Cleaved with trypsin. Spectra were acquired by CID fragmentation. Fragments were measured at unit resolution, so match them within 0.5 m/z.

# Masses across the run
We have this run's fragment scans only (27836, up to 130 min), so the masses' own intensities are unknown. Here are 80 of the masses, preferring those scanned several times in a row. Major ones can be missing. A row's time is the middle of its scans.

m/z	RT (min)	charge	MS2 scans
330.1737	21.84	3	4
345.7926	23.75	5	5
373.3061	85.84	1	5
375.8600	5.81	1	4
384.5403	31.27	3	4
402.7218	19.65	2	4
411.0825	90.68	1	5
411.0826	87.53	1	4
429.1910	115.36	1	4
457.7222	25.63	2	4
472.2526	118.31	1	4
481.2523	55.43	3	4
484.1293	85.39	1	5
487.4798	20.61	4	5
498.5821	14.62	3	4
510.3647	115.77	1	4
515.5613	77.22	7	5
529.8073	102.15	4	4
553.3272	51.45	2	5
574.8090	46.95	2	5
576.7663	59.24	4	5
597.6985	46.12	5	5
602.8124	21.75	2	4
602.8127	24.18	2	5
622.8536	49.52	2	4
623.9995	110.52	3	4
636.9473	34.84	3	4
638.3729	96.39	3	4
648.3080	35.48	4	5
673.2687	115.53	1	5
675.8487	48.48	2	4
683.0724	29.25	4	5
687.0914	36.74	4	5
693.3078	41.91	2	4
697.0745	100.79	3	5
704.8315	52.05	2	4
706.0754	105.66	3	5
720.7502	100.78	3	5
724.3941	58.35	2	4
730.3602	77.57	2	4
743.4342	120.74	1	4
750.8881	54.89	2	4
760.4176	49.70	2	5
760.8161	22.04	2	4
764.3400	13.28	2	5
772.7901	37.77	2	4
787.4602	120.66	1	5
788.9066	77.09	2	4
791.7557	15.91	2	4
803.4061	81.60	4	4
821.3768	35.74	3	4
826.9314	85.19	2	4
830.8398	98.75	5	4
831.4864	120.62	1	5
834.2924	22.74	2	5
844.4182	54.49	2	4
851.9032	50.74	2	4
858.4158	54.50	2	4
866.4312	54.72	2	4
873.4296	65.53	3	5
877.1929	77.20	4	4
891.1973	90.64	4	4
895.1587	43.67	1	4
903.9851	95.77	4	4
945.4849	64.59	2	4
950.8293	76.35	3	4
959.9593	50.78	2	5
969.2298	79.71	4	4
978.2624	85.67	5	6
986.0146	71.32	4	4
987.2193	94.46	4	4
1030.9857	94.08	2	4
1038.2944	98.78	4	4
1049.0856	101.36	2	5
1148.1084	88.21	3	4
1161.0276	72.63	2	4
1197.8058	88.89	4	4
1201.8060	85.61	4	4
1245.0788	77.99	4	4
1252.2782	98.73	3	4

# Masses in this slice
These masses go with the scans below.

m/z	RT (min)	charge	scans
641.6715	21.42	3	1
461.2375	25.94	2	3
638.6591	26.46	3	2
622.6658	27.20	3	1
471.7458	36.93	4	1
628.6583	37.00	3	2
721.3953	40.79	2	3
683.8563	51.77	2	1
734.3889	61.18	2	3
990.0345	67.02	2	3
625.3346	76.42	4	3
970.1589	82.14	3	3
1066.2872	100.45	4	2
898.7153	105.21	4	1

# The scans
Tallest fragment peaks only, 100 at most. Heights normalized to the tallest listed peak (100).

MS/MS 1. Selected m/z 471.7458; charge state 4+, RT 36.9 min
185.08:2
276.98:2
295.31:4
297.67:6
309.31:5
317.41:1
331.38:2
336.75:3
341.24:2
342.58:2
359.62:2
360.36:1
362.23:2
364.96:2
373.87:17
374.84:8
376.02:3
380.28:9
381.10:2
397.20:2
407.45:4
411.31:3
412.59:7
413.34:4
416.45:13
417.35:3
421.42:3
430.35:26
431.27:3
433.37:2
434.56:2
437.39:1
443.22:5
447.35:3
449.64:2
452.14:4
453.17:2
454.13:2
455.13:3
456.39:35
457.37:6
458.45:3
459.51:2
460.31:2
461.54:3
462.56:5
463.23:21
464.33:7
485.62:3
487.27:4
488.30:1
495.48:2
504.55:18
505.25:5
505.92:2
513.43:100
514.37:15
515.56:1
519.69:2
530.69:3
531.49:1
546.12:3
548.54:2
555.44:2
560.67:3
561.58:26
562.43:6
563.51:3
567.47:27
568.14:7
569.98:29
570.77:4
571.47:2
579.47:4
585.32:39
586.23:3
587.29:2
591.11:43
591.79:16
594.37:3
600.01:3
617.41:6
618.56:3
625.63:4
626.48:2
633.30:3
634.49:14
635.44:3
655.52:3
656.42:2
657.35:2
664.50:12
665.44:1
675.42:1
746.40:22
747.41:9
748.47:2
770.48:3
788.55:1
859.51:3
Potential peptides:
1) LARFEELNSTEYQKR: very high
Peak identities:
513.43	y8²⁺
591.11	y14³⁺
456.39	y7²⁺
569.98	y9²⁺
567.47	y13³⁺
430.35	b7²⁺
746.40	b6
373.87	b6²⁺
634.49	y10²⁺
380.28	y9³⁺
747.41	b6 M+1
617.41	b5
594.37	y4
618.56	b5 M+1
859.51	b7

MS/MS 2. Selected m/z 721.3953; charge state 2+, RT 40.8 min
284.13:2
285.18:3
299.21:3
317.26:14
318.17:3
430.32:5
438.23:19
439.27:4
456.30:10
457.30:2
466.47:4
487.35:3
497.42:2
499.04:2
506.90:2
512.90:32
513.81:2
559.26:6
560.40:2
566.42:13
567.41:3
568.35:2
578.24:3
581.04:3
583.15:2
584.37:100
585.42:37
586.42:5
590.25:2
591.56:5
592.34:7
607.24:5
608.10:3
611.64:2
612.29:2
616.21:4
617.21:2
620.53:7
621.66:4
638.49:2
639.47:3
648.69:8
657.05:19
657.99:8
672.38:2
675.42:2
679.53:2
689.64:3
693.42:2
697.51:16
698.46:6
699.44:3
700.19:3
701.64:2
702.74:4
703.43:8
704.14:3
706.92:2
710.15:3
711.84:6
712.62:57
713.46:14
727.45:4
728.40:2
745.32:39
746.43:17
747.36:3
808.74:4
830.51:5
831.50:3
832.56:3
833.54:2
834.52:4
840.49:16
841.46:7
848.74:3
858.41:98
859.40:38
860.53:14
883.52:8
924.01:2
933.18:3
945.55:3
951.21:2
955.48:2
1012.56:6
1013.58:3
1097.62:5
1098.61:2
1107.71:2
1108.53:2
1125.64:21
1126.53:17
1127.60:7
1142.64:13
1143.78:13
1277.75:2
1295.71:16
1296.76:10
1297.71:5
Potential peptides:
1) EAAMRGEIPGLK[+42.0106]K: very high
Peak identities:
584.37	y5
858.41	b8
712.62	parent-H2O²⁺
745.32	b7
859.40	b8 M+1
585.42	y5 M+1
1125.64	b11
657.05	y12²⁺
1126.53	b11 M+1
746.43	b7 M+1
840.49	b8-H2O
1295.71	b12
697.51	y6
317.26	y2
566.42	y5-H2O
1296.76	b12 M+1
883.52	y8
1012.56	b10
559.26	b5
698.46	y6 M+1
1097.62	a11
430.32	y3
727.45	b7-H2O
299.21	y2-H2O
1013.58	b10 M+1
487.35	y4
1277.75	b12-H2O
1108.53	b11-NH3
955.48	b9
560.40	b5 M+1

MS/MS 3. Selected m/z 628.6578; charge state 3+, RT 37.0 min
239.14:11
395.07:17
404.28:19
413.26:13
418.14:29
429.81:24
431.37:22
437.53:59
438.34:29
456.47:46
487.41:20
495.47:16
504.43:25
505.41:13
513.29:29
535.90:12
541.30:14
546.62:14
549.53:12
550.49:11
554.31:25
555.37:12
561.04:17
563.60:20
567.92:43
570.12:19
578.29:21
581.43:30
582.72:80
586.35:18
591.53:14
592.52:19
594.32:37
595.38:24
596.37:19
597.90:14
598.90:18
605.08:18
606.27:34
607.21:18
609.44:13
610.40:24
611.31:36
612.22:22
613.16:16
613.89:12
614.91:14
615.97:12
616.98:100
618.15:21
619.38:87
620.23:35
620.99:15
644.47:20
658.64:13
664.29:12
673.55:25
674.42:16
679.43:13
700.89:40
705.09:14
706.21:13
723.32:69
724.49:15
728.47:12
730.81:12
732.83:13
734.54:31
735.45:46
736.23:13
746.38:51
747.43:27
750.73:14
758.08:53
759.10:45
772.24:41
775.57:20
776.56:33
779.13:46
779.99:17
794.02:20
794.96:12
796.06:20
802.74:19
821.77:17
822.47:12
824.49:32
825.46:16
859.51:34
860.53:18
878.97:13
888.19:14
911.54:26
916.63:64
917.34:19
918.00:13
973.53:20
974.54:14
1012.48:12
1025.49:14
Same neutral mass as scan 1, at another charge and at about the same time. Shared peaks include that scan's b6, b7, y4, y7²⁺, y8²⁺ and y9²⁺.
Potential peptides:
1) LARFEELNSTEYQKR: very high
Peak identities:
723.32	y5
746.38	b6
456.47	y7²⁺
772.24	y12²⁺
594.32	y4
859.51	b7
824.49	y6
581.43	b10²⁺
513.29	y8²⁺
747.43	b6 M+1
911.54	y7
431.37	y3
973.53	b8
487.41	b8²⁺
570.12	y9²⁺
860.53	b7 M+1
825.46	y6 M+1
724.49	y5 M+1
974.54	b8 M+1
1025.49	y8

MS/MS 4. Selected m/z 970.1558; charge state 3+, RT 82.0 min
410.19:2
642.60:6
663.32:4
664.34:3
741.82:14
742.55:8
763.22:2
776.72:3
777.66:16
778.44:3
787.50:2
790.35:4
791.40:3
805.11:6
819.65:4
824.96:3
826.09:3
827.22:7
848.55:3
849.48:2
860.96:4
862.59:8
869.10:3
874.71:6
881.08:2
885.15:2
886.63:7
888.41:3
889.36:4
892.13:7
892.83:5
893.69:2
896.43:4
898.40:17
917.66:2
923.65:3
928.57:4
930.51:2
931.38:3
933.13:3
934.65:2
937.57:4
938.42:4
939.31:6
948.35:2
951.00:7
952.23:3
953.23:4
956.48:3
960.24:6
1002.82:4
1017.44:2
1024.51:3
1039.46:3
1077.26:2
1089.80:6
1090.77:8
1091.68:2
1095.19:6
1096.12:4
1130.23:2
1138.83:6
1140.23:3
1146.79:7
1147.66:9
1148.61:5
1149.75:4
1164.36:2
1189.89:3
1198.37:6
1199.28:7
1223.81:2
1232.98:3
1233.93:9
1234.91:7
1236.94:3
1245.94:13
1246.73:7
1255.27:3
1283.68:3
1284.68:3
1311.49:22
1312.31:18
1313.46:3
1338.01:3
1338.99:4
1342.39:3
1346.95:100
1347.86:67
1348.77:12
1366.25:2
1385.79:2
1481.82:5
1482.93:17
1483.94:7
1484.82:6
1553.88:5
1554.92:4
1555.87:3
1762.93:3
Potential peptides: not identified

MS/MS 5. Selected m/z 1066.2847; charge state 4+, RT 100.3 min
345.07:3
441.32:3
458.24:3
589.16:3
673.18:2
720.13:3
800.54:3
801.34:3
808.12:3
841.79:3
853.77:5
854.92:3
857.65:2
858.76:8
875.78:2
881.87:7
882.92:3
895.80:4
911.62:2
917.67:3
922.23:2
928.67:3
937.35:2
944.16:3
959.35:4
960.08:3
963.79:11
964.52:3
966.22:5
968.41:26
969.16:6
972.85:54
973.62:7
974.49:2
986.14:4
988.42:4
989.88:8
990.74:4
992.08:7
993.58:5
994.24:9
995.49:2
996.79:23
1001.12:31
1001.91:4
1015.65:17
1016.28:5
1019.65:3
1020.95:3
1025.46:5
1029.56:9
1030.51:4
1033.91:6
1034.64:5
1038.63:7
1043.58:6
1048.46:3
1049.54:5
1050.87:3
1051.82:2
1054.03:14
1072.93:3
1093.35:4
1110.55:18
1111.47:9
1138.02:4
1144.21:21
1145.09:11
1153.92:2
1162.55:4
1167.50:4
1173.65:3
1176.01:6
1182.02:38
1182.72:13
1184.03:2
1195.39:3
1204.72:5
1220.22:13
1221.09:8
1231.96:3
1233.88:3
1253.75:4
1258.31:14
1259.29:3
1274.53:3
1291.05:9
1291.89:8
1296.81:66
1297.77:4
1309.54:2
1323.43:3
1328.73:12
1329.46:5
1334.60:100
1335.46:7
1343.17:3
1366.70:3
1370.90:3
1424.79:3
Potential peptides: no confident match

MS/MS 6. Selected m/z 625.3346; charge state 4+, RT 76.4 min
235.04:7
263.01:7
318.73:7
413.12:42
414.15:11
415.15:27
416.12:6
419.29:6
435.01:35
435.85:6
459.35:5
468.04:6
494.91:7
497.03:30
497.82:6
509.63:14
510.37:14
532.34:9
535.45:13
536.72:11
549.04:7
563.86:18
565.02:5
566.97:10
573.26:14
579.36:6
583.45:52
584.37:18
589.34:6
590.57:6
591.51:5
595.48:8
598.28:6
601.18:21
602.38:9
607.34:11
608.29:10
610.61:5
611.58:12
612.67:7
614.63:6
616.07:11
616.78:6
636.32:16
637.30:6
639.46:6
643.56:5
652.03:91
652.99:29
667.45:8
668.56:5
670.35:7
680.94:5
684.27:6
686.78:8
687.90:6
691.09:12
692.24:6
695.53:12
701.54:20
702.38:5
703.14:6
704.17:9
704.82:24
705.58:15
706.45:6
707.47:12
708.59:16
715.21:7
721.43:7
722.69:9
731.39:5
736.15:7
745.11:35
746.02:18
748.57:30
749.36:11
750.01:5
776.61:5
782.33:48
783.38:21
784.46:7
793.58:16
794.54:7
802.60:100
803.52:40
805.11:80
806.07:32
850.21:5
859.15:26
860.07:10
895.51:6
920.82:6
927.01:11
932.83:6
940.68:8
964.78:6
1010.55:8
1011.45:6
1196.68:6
Potential peptides:
1) RVYISYLDSVHFFRPK[+42.0106]C[+57.0215]LR: very high
Peak identities:
802.60	y12²⁺
652.03	y9²⁺
583.45	y8²⁺
782.33	b6
435.01	y9³⁺
745.11	y11²⁺
748.57	y17³⁺
859.15	y13²⁺
783.38	b6 M+1
701.54	y10²⁺
793.58	y12-H2O²⁺
573.26	y13³⁺
535.45	y12³⁺
532.34	b4
595.48	b14³⁺
667.45	b11²⁺
1010.55	b8
940.68	y14²⁺
895.51	b7
419.29	b3
1011.45	b8 M+1
1196.68	b10

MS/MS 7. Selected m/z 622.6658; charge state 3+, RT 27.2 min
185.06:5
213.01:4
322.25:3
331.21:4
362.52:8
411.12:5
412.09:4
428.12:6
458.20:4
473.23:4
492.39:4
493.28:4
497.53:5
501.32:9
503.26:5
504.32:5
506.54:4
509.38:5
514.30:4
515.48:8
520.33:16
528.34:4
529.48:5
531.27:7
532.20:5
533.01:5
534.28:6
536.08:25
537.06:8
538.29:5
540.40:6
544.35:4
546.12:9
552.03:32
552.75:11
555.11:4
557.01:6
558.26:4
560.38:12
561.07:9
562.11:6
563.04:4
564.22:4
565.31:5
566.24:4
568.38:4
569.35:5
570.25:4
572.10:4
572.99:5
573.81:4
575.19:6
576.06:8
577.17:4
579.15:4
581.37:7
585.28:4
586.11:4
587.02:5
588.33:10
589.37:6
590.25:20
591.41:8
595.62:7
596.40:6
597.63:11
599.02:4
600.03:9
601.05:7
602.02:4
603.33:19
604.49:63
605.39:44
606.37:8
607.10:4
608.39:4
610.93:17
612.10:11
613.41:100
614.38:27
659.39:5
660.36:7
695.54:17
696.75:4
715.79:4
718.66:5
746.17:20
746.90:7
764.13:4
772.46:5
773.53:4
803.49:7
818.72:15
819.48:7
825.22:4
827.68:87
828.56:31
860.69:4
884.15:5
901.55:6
Potential peptides:
1) VIYTGKEGKSSQGCPIAK: very high
Peak identities:
827.68	y16²⁺
552.03	y16³⁺
746.17	y15²⁺
695.54	y14²⁺
588.33	y6
803.49	y8
531.27	y5
534.28	b5
331.21	y3

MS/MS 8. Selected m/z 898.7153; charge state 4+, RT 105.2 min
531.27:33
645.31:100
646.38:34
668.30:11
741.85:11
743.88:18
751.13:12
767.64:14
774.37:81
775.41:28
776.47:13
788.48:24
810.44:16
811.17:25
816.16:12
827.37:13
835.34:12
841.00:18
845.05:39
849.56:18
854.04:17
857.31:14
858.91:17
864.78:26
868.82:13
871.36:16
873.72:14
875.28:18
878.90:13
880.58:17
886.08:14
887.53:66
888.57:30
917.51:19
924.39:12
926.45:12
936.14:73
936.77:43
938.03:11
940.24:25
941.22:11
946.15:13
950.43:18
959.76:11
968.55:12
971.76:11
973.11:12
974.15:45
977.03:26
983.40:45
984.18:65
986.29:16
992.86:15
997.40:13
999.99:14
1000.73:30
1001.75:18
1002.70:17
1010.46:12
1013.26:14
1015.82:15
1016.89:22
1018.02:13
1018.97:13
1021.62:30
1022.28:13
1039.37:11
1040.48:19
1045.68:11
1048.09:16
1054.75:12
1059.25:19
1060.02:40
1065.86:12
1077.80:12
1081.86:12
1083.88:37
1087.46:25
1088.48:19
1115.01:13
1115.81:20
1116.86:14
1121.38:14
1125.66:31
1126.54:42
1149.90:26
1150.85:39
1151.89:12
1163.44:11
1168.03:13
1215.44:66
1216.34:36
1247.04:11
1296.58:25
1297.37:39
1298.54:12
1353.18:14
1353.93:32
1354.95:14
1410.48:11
Potential peptides:
1) DKLVSSEVKSAVEQQMNELLAEYLLENPTDAK: high
Peak identities:
645.31	y6
774.37	y7
1215.44	b22²⁺
887.53	y8
983.40	b26³⁺
1150.85	b21²⁺
646.38	y6 M+1
531.27	y5
1125.66	b30³⁺
1000.73	y9
888.57	y8 M+1
775.41	y7 M+1
1296.58	b23²⁺
1001.75	y9 M+1
880.58	b16²⁺
1353.18	b24²⁺
1115.01	b20²⁺
968.55	b9-H2O
751.13	b14²⁺

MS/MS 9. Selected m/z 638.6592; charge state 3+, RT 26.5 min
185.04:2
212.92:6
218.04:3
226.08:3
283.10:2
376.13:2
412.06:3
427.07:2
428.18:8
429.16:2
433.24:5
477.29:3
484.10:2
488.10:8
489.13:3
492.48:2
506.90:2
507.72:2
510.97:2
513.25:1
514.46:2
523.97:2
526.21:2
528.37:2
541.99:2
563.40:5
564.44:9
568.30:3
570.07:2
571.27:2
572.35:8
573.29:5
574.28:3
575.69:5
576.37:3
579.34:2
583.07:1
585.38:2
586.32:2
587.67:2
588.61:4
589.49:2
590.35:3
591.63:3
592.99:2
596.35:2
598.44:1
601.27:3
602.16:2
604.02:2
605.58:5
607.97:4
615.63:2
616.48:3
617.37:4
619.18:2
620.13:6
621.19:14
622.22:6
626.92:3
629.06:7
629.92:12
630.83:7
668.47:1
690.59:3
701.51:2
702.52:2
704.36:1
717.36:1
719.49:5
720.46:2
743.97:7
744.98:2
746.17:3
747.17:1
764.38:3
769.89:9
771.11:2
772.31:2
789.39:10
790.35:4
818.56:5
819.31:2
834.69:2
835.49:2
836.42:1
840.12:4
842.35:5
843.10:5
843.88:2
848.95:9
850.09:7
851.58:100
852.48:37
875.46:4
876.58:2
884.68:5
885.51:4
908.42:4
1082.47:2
Potential peptides:
1) VIYTGKEGKSSQGC[+47.9847]PIAK: moderate
Peak identities:
851.58	y16²⁺ or y8
769.89	y15²⁺
848.95	b16²⁺
428.18	y4
743.97	b14²⁺
719.49	y14²⁺
626.92	y12²⁺
218.04	y2
477.29	b4
764.38	y7
429.16	y4 M+1
376.13	b3

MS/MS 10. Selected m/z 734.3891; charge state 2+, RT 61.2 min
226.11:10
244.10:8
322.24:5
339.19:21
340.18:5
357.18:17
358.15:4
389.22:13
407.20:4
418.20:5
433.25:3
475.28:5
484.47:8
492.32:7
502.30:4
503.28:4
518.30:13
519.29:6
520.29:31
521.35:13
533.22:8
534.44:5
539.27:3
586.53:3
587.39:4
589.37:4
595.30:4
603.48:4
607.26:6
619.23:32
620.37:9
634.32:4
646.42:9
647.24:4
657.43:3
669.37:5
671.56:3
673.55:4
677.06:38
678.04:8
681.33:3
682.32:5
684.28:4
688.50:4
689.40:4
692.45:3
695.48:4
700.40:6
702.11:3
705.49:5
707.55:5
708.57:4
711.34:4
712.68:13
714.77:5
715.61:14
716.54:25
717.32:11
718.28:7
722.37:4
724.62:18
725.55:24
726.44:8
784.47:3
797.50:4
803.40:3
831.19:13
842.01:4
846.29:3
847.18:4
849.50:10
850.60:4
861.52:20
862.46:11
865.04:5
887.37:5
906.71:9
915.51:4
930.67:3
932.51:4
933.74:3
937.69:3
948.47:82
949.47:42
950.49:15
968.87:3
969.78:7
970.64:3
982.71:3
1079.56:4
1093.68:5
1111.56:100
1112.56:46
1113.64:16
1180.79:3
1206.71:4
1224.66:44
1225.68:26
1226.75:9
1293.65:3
Potential peptides:
1) DKLYSELTETLR: very high
Peak identities:
1111.56	y9
948.47	y8
1112.56	y9 M+1
1224.66	y10
949.47	y8 M+1
677.06	y11²⁺
619.23	y5
520.29	b4
1225.68	y10 M+1
725.55	parent-H2O²⁺
339.19	b3-H2O
861.52	y7
357.18	b3
950.49	b8
518.30	y4
389.22	y3
521.35	b4 M+1
862.46	y7 M+1
849.50	b7
226.11	b2-H2O
620.37	y5 M+1
244.10	b2
492.32	a4
519.29	y4 M+1
607.26	b5
932.51	b8-H2O
358.15	b3 M+1
1079.56	b9
589.37	b5-H2O
850.60	b7 M+1
502.30	b4-H2O
1206.71	y10-H2O
1293.65	b11

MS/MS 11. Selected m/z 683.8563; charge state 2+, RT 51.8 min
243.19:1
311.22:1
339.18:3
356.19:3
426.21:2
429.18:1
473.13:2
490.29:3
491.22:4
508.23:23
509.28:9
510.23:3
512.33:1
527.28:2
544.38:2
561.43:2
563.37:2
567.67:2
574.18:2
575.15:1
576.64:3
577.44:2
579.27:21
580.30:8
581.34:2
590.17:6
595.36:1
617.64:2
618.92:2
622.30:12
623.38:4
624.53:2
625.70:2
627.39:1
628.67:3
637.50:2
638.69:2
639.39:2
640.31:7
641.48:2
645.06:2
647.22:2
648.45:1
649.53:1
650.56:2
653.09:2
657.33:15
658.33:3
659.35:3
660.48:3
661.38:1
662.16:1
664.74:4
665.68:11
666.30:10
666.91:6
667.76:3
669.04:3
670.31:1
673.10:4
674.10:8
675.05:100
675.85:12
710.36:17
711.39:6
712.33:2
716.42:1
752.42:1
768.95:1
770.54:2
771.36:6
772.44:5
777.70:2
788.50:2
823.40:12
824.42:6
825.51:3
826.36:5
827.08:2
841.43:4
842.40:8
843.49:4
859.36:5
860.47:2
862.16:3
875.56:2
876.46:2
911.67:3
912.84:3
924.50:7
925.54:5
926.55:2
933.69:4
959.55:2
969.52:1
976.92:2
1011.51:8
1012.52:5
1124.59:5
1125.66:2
Potential peptides:
1) QNLSTLMAPTYK: very high
Peak identities:
675.05	parent-H2O²⁺
508.23	y4
579.27	y5
710.36	y6
657.33	b6
823.40	y7
509.28	y4 M+1
1011.51	y9
580.30	y5 M+1
842.40	b8-NH3
924.50	y8
640.31	b6-NH3
824.42	y7 M+1
711.39	y6 M+1
771.36	b7-NH3
1012.52	y9 M+1
925.54	y8 M+1
1124.59	y10
859.36	b8
843.49	b8-NH3 M+1
491.22	y4-NH3
841.43	b8-H2O
339.18	b3-NH3
658.33	b6 M+1
356.19	b3
490.29	y4-H2O
639.39	b6-H2O
860.47	b8 M+1
641.48	b6-NH3 M+1
788.50	b7
1125.66	y10 M+1

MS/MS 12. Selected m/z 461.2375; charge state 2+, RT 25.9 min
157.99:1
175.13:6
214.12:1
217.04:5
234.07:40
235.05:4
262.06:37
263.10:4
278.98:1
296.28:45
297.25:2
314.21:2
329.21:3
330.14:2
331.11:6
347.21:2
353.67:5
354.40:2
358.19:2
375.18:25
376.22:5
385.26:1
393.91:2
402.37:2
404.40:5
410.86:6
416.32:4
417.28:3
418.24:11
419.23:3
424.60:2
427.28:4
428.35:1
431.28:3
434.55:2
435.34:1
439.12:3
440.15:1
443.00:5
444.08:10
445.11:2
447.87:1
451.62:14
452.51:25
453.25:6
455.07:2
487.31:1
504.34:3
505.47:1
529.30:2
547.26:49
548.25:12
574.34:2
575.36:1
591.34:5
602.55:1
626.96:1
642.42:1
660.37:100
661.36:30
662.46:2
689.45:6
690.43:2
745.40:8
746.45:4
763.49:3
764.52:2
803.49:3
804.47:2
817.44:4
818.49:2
Potential peptides:
1) NFIESPSK: very high
Peak identities:
660.37	y6
547.26	y5
234.07	a2 or y2
262.06	b2
661.36	y6 M+1
452.51	parent-H2O²⁺
375.18	b3
548.25	y5 M+1
418.24	y4
331.11	y3
591.34	b5
376.22	b3 M+1
217.04	y2-NH3
504.34	b4
419.23	y4 M+1
314.21	y3-NH3
358.19	b3-NH3
505.47	b4 M+1

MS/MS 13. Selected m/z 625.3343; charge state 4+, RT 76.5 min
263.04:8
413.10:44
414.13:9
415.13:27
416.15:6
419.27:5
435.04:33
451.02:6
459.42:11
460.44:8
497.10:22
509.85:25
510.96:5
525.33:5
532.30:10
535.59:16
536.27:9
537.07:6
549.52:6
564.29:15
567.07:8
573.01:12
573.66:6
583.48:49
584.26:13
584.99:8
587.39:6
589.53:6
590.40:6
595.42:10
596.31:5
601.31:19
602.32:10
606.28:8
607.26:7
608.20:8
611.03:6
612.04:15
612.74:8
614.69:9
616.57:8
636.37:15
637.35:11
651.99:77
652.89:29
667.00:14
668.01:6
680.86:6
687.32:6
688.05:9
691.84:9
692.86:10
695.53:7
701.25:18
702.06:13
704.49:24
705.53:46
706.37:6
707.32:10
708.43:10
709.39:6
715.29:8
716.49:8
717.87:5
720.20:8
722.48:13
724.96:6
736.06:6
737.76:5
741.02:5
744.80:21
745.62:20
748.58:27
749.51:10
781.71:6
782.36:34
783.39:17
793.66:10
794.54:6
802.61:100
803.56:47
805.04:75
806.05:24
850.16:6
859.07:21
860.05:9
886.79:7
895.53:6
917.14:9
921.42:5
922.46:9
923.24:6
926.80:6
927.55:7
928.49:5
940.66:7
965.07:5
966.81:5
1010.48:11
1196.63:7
The same precursor as scan 6 and at about the same time. Shared peaks include scan 6's y9³⁺, y10²⁺, y11²⁺, y12²⁺, y12³⁺, y13²⁺, y14²⁺ and y17³⁺.
Potential peptides:
1) RVYISYLDSVHFFRPK[+42.0106]C[+57.0215]LR: very high
Peak identities:
802.61	y12²⁺
651.99	y9²⁺
583.48	y8²⁺
782.36	b6
435.04	y9³⁺
748.58	y17³⁺
509.85	y7²⁺
859.07	y13²⁺
744.80	y11²⁺
601.31	b5-H2O or y4-NH3
701.25	y10²⁺
783.39	b6 M+1
535.59	y12³⁺
1010.48	b8
532.30	b4
715.29	y5
1196.63	b10
940.66	y14²⁺
895.53	b7
549.52	b9²⁺
419.27	b3
741.02	b12²⁺

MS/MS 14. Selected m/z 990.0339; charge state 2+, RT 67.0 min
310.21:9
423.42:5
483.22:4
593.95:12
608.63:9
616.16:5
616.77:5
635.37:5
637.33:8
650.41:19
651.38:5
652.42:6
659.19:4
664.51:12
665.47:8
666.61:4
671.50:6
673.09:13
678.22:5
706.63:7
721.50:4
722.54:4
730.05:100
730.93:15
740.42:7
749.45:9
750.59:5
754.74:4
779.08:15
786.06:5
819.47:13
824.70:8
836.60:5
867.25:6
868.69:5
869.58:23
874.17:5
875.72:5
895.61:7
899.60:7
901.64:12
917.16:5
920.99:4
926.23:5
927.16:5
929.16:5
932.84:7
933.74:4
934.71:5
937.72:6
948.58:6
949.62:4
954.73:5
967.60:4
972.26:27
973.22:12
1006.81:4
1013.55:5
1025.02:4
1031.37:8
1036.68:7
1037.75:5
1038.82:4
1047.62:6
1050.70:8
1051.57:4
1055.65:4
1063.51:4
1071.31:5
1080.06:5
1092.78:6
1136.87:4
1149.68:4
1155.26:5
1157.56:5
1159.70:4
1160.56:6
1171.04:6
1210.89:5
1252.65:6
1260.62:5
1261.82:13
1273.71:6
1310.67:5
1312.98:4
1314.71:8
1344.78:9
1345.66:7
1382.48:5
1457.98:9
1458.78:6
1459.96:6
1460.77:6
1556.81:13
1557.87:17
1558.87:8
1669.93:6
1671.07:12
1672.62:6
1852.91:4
Potential peptides:
1) LEYDPNRSANIALVLYK: very high
Peak identities:
730.05	y13²⁺
1556.81	b14
819.47	y7
310.21	y2
1344.78	b12
1457.98	b13
637.33	b11²⁺
706.63	y6
1345.66	b12 M+1
1669.93	b15
1160.56	b10
1273.71	b11
423.42	y3
635.37	y5

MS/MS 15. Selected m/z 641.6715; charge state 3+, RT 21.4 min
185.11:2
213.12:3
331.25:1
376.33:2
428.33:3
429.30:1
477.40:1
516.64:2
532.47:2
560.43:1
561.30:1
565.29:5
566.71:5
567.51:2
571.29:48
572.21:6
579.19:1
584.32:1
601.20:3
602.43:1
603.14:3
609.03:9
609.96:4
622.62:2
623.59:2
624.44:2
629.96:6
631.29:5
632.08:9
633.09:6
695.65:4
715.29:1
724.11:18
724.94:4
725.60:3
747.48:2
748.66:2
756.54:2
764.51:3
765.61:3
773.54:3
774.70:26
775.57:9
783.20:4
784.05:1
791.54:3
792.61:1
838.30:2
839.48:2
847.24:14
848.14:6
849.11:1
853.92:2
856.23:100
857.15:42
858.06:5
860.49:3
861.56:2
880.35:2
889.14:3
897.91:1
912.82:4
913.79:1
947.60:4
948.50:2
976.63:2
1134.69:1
Compared with scan 7, the neutral mass is about 57.02 Da heavier. Shifted by that mass, divided by the ion's charge: that scan's y8 to 860.49, y14²⁺ to 724.11, y15²⁺ to 774.70, y16²⁺ to 856.23, y16³⁺ to 571.29.
Potential peptides:
1) VIYTGKEGKSSQGC[+57.0215]PIAK: very high
Peak identities:
856.23	y16²⁺
571.29	y16³⁺
774.70	y15²⁺
724.11	y14²⁺
847.24	y16-H2O²⁺
609.03	y17³⁺
695.65	y13²⁺
912.82	y17²⁺
947.60	y9
428.33	y4
213.12	b2
860.49	y8
889.14	b17²⁺
791.54	b7
948.50	y9 M+1
976.63	b9
185.11	a2
861.56	y8 M+1
792.61	b7 M+1
429.30	y4 M+1

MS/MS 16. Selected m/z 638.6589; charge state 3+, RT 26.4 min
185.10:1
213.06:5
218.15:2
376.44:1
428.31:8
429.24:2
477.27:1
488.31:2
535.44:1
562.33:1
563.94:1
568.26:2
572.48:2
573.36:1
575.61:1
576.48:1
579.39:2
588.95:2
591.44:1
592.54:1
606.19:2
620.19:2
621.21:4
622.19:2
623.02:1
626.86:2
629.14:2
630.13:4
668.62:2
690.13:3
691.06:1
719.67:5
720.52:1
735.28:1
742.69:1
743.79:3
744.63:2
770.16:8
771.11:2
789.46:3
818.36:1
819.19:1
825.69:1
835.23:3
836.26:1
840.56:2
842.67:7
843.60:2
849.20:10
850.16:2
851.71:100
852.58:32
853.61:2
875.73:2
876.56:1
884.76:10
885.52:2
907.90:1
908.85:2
Against scan 15, this peptide measures about 9.04 Da lighter. Recurring here: scan 15's b2 and y4. Moved by the same mass, divided by the ion's charge: scan 15's b17²⁺ to 884.76, y14²⁺ to 719.67, y15²⁺ to 770.16, y16²⁺ to 851.71.
Potential peptides:
1) VIYTGKEGKSSQGC[+47.9847]PIAK: moderate
Peak identities:
851.71	y16²⁺
884.76	b17²⁺
849.20	b16²⁺
428.31	y4
770.16	y15²⁺
719.67	y14²⁺
213.06	b2
743.79	b14²⁺
429.24	y4 M+1
668.62	b13²⁺

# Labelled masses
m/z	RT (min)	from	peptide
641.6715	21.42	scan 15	VIYTGKEGKSSQGC[+57.0215]PIAK
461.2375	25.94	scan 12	NFIESPSK
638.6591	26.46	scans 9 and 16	VIYTGKEGKSSQGC[+47.9847]PIAK (uncertain)
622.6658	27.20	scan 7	VIYTGKEGKSSQGCPIAK
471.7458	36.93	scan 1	LARFEELNSTEYQKR
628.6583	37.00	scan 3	LARFEELNSTEYQKR
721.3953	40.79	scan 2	EAAMRGEIPGLK[+42.0106]K
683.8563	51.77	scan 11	QNLSTLMAPTYK
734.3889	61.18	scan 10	DKLYSELTETLR
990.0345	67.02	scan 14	LEYDPNRSANIALVLYK
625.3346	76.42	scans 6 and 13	RVYISYLDSVHFFRPK[+42.0106]C[+57.0215]LR
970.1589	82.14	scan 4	no label
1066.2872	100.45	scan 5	no label
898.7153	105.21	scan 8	DKLVSSEVKSAVEQQMNELLAEYLLENPTDAK